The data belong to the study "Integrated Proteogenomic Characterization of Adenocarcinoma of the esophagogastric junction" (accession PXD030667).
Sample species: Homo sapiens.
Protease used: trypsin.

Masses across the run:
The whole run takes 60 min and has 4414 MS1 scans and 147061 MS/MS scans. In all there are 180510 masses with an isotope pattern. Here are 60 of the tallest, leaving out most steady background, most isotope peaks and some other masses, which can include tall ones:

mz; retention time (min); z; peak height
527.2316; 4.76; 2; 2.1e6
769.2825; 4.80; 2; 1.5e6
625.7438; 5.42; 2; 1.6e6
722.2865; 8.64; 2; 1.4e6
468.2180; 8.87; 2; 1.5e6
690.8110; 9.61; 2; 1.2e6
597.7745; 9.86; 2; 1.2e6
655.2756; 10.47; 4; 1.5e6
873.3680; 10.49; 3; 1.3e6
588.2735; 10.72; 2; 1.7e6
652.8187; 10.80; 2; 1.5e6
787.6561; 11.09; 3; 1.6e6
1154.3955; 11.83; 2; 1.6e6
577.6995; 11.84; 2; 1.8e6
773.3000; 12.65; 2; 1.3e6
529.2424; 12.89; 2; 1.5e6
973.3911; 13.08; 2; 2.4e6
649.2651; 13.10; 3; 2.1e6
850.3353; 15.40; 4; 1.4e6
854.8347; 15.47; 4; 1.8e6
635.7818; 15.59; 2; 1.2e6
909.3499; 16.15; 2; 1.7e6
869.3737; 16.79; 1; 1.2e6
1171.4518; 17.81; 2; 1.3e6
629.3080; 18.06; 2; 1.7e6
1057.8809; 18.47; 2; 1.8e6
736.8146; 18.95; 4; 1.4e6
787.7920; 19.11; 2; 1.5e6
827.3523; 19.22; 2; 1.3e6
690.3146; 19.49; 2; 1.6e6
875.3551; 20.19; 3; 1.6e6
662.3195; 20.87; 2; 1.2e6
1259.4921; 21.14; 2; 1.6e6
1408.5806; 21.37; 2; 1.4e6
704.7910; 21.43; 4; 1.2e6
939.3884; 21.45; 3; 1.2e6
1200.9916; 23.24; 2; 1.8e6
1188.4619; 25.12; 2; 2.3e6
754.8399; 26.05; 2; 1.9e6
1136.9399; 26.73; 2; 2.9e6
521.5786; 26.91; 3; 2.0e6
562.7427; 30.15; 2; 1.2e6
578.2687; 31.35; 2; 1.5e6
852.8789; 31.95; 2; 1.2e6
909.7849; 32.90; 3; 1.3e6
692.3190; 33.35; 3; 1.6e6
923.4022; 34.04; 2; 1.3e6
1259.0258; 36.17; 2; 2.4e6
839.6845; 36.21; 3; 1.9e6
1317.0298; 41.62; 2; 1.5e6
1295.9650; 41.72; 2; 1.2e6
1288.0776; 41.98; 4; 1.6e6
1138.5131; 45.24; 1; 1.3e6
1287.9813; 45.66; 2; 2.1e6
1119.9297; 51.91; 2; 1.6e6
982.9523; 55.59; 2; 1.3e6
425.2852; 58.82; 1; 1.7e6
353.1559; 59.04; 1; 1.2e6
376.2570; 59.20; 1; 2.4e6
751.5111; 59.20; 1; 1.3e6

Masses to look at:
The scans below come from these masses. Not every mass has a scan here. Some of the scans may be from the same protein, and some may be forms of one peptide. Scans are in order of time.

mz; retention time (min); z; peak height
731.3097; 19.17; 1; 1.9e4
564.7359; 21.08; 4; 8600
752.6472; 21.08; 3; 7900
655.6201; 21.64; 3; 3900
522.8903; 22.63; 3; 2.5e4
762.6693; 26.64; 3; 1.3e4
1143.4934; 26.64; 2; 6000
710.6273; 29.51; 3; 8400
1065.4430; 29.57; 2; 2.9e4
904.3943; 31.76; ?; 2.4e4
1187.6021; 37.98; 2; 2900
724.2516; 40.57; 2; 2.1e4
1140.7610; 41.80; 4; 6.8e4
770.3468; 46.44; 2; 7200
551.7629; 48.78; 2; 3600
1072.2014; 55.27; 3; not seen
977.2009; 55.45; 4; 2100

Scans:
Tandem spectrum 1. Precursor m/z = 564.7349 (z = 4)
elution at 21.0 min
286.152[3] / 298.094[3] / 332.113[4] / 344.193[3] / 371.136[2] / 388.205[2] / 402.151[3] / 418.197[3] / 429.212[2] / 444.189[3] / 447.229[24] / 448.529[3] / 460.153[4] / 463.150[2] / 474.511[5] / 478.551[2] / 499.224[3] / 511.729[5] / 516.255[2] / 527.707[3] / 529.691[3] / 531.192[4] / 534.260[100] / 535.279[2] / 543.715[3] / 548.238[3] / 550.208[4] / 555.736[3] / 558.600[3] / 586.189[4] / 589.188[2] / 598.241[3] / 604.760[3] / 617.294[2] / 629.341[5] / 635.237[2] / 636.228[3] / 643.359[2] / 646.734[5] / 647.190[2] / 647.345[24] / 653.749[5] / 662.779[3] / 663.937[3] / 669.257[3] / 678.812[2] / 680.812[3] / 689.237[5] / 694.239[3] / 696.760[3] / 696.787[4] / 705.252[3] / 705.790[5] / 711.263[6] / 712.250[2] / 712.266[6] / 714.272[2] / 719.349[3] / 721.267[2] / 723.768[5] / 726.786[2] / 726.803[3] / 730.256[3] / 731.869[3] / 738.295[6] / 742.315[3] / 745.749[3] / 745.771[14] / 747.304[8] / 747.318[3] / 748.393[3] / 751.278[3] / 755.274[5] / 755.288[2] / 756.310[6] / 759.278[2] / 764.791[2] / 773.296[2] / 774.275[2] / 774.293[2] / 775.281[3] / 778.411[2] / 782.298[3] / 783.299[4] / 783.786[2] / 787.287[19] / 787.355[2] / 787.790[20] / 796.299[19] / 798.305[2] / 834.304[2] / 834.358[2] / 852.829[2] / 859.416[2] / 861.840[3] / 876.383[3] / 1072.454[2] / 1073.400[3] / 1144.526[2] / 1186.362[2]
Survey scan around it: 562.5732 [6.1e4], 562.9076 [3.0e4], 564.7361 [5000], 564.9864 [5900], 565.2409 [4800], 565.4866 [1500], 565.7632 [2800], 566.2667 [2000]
Identified fragments: 447.229 y4, 534.260 y5 +S, 647.345 y6 +I, 748.393 y7 +T, 388.205 b3 +LHH, 548.238 b4 +C(+57.02), 653.749 b10++, 711.263 b11++ +D, 474.511 b11+++, 861.840 b14++ +STI, 286.152 y2-NH3, 516.255 y5-H2O, 629.341 y6-H2O, 604.760 b10-H3PO4++, 705.790 b12-H3PO4++, 745.771 b12-H2O++, 756.310 b13-H3PO4++, 796.299 b13-H2O++, 852.829 b14-H2O++, 298.094 internal HC(+57.02)
Sequence: LHHC(+57.02)PGNHS(+79.97)WDSTISGSQR
Est. probability: 99%

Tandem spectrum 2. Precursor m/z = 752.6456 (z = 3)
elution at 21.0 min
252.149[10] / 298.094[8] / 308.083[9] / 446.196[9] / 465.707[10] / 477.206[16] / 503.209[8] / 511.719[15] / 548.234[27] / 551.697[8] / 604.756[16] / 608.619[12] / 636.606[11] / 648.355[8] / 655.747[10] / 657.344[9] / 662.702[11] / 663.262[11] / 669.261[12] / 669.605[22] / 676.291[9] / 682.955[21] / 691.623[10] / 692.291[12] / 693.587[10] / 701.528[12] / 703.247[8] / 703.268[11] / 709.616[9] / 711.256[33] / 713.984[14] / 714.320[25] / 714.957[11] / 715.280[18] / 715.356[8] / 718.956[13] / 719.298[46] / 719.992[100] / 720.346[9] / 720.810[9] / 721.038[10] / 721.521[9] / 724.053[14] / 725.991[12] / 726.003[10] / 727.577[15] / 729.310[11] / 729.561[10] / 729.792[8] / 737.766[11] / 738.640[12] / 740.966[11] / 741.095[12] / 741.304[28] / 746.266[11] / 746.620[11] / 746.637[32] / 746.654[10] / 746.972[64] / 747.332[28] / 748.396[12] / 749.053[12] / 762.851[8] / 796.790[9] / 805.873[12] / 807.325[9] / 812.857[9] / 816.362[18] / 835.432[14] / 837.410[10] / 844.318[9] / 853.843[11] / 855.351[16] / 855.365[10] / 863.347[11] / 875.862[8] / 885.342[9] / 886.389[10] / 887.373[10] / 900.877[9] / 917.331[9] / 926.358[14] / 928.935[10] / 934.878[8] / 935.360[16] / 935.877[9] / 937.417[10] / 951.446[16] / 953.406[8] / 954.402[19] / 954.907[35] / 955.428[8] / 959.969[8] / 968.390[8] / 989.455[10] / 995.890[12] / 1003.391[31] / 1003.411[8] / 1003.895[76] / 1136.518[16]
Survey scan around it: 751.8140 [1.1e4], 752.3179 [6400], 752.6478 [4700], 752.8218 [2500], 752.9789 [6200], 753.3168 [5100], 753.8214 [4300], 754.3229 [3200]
Same neutral mass as scan 1, at another charge and at about the same time. Shared peaks include scan 1's b4, b11++ and y7.
Identified fragments: 748.396 y7, 835.432 y8 +S, 1136.518 y10 +WD, 720.810 y12++ +HS(+79.97), 934.878 y16++, 1003.411 y17++ +H, 714.957 y18+++ +H, 548.234 b4, 816.362 b7 +PGN, 953.406 b8 +H, 477.206 b8++, 711.256 b11++ +S(+79.97)WD, 805.873 y15-H3PO4++, 926.358 y16-NH3++, 954.402 y17-H3PO4++, 511.719 b9-H3PO4++, 551.697 b9-H2O++, 604.756 b10-H3PO4++, 746.266 b12-NH3++, 796.790 b13-NH3++, 812.857 b14-H3PO4++, 968.390 b17-H2O++, 719.992 prec-H3PO4+++, 746.654 prec-H2O+++, 746.972 prec-NH3+++, 954.907 y17-H3PO4++ M+1
Sequence: LHHC(+57.02)PGNHS(+79.97)WDSTISGSQR
Est. probability: 99%

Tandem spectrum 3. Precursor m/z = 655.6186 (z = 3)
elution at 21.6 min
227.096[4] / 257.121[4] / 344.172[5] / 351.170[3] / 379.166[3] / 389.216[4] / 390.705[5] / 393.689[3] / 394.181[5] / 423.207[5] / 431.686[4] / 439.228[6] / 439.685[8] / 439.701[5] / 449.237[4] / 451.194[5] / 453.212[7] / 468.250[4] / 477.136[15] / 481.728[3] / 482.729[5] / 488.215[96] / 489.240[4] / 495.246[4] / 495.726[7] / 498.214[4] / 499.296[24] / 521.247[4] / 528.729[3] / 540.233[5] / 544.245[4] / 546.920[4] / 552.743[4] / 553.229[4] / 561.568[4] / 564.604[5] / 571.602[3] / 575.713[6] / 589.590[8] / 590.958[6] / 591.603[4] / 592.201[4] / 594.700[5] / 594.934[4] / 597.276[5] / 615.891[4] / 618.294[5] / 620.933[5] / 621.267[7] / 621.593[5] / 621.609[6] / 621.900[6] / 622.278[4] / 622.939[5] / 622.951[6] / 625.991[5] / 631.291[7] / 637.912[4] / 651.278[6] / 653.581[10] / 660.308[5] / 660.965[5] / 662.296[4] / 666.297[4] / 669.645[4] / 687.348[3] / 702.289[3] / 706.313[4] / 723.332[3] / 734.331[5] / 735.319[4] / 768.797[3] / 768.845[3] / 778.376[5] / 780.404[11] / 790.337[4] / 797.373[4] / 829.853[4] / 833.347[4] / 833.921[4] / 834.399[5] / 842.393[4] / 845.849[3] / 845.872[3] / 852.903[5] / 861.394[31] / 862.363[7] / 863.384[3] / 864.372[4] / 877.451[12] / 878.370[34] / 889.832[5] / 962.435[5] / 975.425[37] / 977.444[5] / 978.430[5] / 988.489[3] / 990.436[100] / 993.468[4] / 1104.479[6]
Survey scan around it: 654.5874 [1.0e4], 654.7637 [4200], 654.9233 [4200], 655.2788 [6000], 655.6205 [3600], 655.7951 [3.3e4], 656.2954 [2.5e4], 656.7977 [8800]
Identified fragments: no assignments
Sequence: none found

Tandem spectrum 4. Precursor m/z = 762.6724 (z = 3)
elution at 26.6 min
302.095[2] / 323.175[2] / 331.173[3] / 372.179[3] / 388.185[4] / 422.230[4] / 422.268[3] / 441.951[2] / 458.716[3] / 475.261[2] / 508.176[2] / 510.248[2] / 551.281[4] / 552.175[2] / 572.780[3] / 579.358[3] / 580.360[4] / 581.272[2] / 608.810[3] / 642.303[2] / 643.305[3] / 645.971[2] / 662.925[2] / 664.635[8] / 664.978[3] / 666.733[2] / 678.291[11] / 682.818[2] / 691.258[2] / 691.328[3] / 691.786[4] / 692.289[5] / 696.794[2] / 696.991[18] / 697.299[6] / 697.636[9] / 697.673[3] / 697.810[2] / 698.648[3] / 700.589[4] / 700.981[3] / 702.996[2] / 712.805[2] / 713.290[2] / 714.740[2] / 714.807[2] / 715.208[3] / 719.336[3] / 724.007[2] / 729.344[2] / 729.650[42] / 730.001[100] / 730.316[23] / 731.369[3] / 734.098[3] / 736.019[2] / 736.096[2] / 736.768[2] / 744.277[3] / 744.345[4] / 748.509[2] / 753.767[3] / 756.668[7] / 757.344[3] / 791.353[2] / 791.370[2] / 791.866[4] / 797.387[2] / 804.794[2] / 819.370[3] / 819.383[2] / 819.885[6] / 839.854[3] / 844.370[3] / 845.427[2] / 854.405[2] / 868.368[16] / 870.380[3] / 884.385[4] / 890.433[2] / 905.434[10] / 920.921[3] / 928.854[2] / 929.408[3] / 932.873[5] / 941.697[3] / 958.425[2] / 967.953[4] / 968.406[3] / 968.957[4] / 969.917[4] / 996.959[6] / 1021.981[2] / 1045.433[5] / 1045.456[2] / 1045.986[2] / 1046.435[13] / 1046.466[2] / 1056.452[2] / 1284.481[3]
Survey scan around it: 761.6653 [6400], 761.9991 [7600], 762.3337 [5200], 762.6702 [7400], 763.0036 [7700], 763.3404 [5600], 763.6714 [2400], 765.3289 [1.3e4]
Identified fragments: 388.185 y6++, 839.854 y15++, 868.368 y16++ +G, 932.873 y17++ +E, 968.406 y18++ +A, 678.291 y19+++ +P, 1045.456 y20++ +G, 697.299 y20+++, 729.650 y21+++ +P, 551.281 b6, 905.434 b10, 1056.452 b21++, 643.305 y5-NH3, 757.344 y6-H2O, 642.303 y12-H3PO4++, 819.383 y16-H3PO4++, 967.953 y19-H3PO4++, 730.001 prec-H3PO4+++, 756.668 prec-H2O+++, 697.636 y20+++ M+1
Sequence: VPGPAEGPAEPAAEAS(+79.97)DEAERR
Est. probability: 90%

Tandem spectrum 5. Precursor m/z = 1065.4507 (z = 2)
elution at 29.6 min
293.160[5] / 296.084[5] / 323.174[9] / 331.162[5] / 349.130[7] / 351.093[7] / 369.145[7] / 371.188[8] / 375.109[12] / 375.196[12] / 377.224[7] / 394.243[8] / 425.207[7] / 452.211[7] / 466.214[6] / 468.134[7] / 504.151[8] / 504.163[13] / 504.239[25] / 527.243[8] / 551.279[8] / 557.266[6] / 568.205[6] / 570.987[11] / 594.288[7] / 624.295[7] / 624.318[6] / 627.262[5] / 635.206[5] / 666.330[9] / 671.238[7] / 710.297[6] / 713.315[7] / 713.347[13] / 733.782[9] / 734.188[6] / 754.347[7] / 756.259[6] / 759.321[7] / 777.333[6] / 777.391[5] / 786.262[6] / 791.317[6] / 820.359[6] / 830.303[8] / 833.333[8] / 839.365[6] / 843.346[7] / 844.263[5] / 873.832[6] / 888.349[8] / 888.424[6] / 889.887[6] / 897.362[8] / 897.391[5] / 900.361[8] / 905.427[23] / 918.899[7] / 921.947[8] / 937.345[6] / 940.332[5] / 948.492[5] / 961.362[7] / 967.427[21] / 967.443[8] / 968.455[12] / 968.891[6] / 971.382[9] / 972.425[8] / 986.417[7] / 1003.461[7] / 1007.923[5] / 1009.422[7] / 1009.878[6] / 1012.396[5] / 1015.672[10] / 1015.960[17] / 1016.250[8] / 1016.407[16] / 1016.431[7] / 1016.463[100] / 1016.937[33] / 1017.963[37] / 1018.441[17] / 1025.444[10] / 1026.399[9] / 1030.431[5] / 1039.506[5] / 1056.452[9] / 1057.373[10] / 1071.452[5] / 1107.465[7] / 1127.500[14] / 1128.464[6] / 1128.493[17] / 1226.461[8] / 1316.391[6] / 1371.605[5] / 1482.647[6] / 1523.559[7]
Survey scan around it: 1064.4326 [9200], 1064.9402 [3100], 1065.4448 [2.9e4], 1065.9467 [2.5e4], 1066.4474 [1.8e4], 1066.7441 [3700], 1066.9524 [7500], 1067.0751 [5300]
Identified fragments: 375.196 y3 +AER, 504.239 y4 +E, 786.262 y6 +S(+79.97)D, 1057.373 y9 +AEA, 551.279 b6, 905.427 b10, 759.321 y7-H3PO4, 1030.431 y10-H3PO4, 1127.500 y11-H3PO4, 889.887 y18-H3PO4++, 1016.463 prec-H3PO4++, 1056.452 prec-H2O++, 452.211 internal PGPAE
Sequence: VPGPAEGPAEPAAEAS(+79.97)DEAER
Est. probability: 90%

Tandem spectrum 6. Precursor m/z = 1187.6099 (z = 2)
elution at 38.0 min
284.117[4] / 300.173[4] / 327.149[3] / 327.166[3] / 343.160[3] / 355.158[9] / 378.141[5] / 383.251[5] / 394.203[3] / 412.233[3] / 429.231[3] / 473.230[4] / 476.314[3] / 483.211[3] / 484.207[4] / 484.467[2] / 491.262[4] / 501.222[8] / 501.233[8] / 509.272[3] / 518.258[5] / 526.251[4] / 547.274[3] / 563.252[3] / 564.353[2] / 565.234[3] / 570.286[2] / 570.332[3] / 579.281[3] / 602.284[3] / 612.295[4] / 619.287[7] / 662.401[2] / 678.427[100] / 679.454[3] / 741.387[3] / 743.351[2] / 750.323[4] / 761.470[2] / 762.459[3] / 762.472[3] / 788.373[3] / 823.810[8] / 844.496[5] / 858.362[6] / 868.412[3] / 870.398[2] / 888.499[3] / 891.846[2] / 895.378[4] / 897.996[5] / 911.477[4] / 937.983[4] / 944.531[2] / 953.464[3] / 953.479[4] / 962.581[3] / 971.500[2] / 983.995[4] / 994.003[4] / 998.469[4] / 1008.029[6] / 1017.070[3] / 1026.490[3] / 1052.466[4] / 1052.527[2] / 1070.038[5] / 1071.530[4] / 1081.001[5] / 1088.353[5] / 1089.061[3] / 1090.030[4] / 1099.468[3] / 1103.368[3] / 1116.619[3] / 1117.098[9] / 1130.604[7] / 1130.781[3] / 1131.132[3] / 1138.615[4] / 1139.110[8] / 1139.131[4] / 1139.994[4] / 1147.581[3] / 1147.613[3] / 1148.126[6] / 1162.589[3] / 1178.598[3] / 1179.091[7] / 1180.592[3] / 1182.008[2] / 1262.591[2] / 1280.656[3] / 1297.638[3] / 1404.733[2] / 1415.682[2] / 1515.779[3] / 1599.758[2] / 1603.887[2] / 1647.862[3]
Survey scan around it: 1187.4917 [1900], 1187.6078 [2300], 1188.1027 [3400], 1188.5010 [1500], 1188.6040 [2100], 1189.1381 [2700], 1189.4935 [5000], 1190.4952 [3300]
Identified fragments: 678.427 y6, 501.233 b5, 1515.779 b16, 564.353 y5-NH3, 761.470 y7-H3PO4, 888.499 y18-H3PO4++, 355.158 b4-H2O, 483.211 b5-H2O, 484.207 b5-NH3, 612.295 b6-NH3, 953.464 b10-H2O, 1052.527 b11-H2O, 1297.638 b14-H2O, 1138.615 prec-H3PO4++, 1178.598 prec-H2O++, 1179.091 prec-NH3++, 343.160 internal PTGS, 1139.110 prec-H3PO4++ M+1
Sequence: EATAQKPTGSVGSTVTT(+79.97)PPPLVR
Est. probability: 40%
Also possible: EATAQKPTGSVGS(+79.97)TVTTPPPLVR (10%); EATAQKPTGS(+79.97)VGSTVTTPPPLVR (5%)
These differ only in where the modification sits.

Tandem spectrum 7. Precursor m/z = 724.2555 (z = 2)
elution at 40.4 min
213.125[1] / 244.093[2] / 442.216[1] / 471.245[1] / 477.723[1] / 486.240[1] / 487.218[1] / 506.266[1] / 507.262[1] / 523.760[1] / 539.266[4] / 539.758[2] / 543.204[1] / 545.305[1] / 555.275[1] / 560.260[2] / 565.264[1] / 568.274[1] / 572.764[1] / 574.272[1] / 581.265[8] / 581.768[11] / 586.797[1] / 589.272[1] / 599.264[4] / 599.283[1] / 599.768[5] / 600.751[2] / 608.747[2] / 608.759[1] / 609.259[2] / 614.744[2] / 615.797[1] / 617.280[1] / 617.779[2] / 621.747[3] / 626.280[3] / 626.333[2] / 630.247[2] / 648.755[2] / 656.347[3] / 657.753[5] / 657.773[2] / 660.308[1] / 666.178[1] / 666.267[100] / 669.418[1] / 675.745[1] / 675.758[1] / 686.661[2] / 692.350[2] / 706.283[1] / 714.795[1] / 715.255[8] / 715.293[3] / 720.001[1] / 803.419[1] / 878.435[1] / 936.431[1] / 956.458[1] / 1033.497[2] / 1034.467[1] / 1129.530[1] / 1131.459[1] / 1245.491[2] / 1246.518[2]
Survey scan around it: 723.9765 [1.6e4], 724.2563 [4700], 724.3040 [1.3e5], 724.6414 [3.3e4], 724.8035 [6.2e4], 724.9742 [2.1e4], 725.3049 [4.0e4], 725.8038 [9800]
Identified fragments: no assignments
Sequence: unknown

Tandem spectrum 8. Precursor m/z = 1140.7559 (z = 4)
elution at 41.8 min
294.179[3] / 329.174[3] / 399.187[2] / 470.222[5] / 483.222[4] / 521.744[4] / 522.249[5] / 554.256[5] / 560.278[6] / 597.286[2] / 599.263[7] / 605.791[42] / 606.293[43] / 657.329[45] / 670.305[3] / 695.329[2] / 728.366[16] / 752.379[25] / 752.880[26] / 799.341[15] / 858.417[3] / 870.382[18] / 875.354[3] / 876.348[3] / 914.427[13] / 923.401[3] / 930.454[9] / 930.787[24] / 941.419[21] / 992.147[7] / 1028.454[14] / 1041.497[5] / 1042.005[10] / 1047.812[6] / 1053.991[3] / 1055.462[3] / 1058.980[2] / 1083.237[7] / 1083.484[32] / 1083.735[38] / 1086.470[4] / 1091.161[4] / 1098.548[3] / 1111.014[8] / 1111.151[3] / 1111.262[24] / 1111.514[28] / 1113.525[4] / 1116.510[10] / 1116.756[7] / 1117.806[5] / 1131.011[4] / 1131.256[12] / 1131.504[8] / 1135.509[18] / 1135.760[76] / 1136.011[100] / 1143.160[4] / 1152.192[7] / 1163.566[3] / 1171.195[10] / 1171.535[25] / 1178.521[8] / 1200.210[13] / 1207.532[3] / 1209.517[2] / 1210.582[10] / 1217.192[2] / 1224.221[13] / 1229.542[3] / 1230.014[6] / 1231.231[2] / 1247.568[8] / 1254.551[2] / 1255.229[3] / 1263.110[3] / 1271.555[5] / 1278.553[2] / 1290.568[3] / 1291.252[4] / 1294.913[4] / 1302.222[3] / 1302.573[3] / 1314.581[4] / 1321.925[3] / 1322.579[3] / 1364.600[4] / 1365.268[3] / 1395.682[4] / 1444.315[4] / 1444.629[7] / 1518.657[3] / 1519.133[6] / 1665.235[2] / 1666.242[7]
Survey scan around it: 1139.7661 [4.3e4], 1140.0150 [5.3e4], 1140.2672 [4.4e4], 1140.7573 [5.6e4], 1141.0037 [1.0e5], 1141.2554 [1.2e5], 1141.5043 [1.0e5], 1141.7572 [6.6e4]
Identified fragments: 670.305 y5, 799.341 y6 +E, 1041.497 y8 +NK, 1322.579 y11 +SHG, 941.419 y17++, 1055.462 y19++ +ID, 1518.657 b27++, 1254.551 b34+++
Sequence: GPGT(+79.97)ALEEDFRTLAS(+79.97)S(+79.97)LRPIVIDGSNVAMSHGNKETFSC(+57.02)R
Est. probability: 15%
Also possible: GPGTALEEDFRT(+79.97)LAS(+79.97)S(+79.97)LRPIVIDGSNVAMSHGNKETFSC(+57.02)R (5%); GPGT(+79.97)ALEEDFRT(+79.97)LAS(+79.97)SLRPIVIDGSNVAMSHGNKETFSC(+57.02)R (5%); GPGT(+79.97)ALEEDFRT(+79.97)LASS(+79.97)LRPIVIDGSNVAMSHGNKETFSC(+57.02)R (5%)
These differ only in where the modification sits.

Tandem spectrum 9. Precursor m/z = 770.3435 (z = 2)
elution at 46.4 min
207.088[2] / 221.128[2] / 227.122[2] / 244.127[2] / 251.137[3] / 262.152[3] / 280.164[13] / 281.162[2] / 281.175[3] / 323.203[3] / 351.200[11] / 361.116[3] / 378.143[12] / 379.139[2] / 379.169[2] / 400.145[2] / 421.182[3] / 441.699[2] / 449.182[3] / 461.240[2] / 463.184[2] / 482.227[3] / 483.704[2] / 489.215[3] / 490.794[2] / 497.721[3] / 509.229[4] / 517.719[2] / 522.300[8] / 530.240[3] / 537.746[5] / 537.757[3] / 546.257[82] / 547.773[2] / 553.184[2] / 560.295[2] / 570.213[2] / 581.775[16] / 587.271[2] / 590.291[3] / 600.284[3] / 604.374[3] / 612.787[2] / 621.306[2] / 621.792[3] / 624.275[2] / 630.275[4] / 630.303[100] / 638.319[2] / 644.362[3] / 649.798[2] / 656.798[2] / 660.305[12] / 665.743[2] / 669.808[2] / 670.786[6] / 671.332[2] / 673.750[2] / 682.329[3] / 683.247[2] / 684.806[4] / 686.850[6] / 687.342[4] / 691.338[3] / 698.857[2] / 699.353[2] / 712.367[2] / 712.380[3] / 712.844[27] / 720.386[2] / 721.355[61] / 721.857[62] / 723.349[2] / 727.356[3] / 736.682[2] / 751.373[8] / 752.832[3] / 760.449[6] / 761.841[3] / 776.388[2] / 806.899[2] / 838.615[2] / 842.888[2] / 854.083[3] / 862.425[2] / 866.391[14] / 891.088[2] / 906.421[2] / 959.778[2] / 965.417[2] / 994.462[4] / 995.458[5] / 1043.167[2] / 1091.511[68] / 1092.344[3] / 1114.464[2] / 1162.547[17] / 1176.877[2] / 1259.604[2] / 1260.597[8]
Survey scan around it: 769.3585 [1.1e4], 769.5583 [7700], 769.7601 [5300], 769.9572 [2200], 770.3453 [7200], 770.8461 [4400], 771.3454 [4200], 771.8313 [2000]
Identified fragments: 262.152 y2 +SR, 522.300 y4 +FL, 751.373 y6 +ND, 866.391 y7 +D, 994.462 y8 +Q, 1091.511 y9 +P, 546.257 y9++, 1162.547 y10 +A, 581.775 y10++, 1259.604 y11 +P, 630.303 y11++, 686.850 y12++ +L, 378.143 b3 +S(+79.97)LP, 449.182 b4 +A, 489.215 y8-NH3++, 537.746 y9-NH3++, 621.306 y11-H2O++, 621.792 y11-NH3++, 280.164 b3-H3PO4, 351.200 b4-H3PO4, 691.338 b7-H3PO4, 421.182 a4, 721.355 prec-H3PO4++, 761.841 prec-NH3++, 570.213 internal PQDND, 721.857 prec-H3PO4++ M+1, 995.458 y8 M+1
Sequence: S(+79.97)LPAPQDNDFLSR
Est. probability: 99%

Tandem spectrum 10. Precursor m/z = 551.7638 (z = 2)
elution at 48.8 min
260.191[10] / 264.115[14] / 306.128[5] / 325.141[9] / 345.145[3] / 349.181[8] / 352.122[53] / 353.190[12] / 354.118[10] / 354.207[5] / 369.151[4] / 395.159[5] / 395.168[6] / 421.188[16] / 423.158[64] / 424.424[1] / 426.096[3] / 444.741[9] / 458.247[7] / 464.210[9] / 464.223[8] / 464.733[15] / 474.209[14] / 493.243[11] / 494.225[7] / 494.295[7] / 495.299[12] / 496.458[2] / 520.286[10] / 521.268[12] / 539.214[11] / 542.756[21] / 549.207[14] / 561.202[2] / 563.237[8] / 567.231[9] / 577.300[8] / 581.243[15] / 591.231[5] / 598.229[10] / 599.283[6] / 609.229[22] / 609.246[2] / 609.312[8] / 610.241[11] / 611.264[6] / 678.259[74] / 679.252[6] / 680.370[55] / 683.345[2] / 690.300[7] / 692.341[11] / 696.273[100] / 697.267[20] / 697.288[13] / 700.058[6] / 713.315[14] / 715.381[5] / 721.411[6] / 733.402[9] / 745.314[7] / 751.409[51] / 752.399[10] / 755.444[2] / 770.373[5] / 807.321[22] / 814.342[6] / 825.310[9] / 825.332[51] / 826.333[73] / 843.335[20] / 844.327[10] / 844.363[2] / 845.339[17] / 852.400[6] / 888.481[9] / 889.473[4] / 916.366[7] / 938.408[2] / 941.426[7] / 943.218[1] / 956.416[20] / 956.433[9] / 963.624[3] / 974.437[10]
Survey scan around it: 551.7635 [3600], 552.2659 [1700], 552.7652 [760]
Identified fragments: 494.295 y4, 680.370 y5 +W, 751.409 y6 +A, 888.481 y7 +H, 444.741 y7++, 352.122 b3 +(+42.01)-GDH, 423.158 b4 +A, 609.246 b5 +W, 696.273 b6 +S, 843.335 b7 +F, 956.433 b8 +L, 733.402 y6-H2O, 493.243 y8-H2O++, 591.231 b5-H2O, 678.259 b6-H2O, 825.332 b7-H2O, 938.408 b8-H2O, 395.168 a4, 581.243 a5, 542.756 prec-H2O++, 421.188 internal WSF
Sequence: (+42.01)-GDHAWSFLK
Est. probability: 99%

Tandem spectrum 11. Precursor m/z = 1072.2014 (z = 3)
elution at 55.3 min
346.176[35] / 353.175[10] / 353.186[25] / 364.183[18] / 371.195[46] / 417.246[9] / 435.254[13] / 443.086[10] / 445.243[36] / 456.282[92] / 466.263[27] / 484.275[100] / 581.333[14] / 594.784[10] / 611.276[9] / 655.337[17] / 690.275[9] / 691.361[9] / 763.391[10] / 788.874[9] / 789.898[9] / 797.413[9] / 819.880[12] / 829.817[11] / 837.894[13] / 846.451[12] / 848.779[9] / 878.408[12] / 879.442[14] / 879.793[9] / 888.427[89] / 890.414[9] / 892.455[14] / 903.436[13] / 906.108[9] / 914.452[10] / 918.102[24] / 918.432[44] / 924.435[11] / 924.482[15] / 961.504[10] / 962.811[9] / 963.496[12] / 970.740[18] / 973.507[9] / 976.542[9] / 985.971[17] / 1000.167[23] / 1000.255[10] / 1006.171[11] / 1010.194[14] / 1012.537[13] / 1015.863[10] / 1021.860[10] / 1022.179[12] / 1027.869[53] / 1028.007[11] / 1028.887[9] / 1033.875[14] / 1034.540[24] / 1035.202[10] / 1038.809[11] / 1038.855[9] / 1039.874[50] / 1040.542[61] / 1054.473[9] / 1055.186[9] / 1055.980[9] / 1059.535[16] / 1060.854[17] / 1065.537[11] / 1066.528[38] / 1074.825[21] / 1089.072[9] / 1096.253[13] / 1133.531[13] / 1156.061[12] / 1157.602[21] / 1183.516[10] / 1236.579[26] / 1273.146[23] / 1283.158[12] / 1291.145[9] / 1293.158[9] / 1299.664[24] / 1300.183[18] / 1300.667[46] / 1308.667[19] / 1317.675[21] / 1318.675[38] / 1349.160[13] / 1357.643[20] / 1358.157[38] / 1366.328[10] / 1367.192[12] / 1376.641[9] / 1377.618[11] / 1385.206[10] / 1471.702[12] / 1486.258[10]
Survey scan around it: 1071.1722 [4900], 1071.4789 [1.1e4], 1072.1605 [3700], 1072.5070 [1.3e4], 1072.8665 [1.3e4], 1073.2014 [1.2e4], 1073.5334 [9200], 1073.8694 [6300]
Identified fragments: no assignments
Sequence: no confident match

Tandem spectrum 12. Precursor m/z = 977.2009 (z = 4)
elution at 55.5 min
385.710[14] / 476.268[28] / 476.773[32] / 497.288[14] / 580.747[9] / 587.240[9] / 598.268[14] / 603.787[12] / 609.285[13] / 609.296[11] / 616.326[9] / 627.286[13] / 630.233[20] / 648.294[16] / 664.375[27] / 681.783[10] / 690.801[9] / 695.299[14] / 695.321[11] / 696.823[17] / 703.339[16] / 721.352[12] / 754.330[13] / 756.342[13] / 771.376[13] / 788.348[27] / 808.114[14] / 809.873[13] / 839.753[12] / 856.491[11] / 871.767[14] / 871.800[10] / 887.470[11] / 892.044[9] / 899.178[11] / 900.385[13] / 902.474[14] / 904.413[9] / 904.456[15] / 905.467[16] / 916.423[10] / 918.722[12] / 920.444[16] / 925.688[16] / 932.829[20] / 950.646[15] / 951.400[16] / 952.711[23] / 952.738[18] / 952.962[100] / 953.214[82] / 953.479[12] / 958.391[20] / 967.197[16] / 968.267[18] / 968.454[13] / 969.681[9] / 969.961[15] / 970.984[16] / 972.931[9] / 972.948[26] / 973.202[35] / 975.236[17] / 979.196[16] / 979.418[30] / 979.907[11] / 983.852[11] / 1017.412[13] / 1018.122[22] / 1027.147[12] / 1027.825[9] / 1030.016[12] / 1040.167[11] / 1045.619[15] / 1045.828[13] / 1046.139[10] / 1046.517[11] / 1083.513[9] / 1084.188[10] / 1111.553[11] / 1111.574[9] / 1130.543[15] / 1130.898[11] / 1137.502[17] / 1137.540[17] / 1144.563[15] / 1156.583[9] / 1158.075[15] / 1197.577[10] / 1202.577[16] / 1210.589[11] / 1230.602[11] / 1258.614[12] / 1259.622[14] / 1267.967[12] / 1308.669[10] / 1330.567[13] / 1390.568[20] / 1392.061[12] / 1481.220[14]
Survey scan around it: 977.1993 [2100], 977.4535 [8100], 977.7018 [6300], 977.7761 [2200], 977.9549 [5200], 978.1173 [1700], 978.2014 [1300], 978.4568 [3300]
Identified fragments: 497.288 y5, 476.268 y9++, 703.339 y20+++, 1258.614 y24++, 871.767 y25+++ +P, 1040.167 y30+++, 788.348 b7, 1390.568 b13, 1018.122 b29+++, 598.268 b12-H3PO4++, 695.321 b14-H3PO4++, 952.711 prec-H3PO4++++, 972.948 prec-NH3++++, 476.773 y9++ M+1, 952.962 prec-H3PO4++++ M+1, 953.214 prec-H3PO4++++ M+2, 973.202 prec-NH3++++ M+1
Sequence: SDNSDIRPSGS(+79.97)PPPPTLPAS(+79.97)PSNHVSSLPPFIAPPGR
Est. probability: 20%
Also possible: SDNSDIRPSGS(+79.97)PPPPTLPASPSNHVSS(+79.97)LPPFIAPPGR (15%); SDNSDIRPSGS(+79.97)PPPPTLPASPSNHVS(+79.97)SLPPFIAPPGR (10%)
These differ only in where the modification sits.

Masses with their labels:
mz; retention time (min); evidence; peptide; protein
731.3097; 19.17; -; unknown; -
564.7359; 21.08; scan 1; LHHC(+57.02)PGNHS(+79.97)WDSTISGSQR; RIPK2
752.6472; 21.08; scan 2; LHHC(+57.02)PGNHS(+79.97)WDSTISGSQR; RIPK2
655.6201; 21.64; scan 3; unknown; -
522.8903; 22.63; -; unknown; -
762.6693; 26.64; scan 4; VPGPAEGPAEPAAEAS(+79.97)DEAERR; TMEM132A
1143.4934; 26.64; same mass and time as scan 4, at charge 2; VPGPAEGPAEPAAEAS(+79.97)DEAERR; TMEM132A
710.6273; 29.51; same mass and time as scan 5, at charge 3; VPGPAEGPAEPAAEAS(+79.97)DEAER; TMEM132A
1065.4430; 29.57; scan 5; VPGPAEGPAEPAAEAS(+79.97)DEAER; TMEM132A
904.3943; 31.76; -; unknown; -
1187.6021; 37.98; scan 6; EATAQKPTGSVGSTVTT(+79.97)PPPLVR (only a guess); GATAD2A, if the peptide is right
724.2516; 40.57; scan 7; unknown; -
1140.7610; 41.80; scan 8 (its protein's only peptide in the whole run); GPGT(+79.97)ALEEDFRTLAS(+79.97)S(+79.97)LRPIVIDGSNVAMSHGNKETFSC(+57.02)R (only a guess); ZC3H12D, if the peptide is right (rests on one peptide)
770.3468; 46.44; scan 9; S(+79.97)LPAPQDNDFLSR; RIPK2
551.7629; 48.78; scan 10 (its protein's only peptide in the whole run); (+42.01)-GDHAWSFLK; SLC25A4 (rests on one peptide)
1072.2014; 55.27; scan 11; unknown; -
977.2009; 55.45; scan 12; SDNSDIRPSGS(+79.97)PPPPTLPAS(+79.97)PSNHVSSLPPFIAPPGR (only a guess); KMT2C, if the peptide is right

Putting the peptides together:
- Scans 1, 2 and 9: 2 peptides of Receptor-interacting serine/threonine-protein kinase 2 (RIPK2, O43353). These scans cover residues 363-375 and 385-403 of its 540 residues.
- Scans 4 and 5: 2 peptides of Transmembrane protein 132A (TMEM132A, Q24JP5). These scans cover residues 514-535 of its 1023 residues.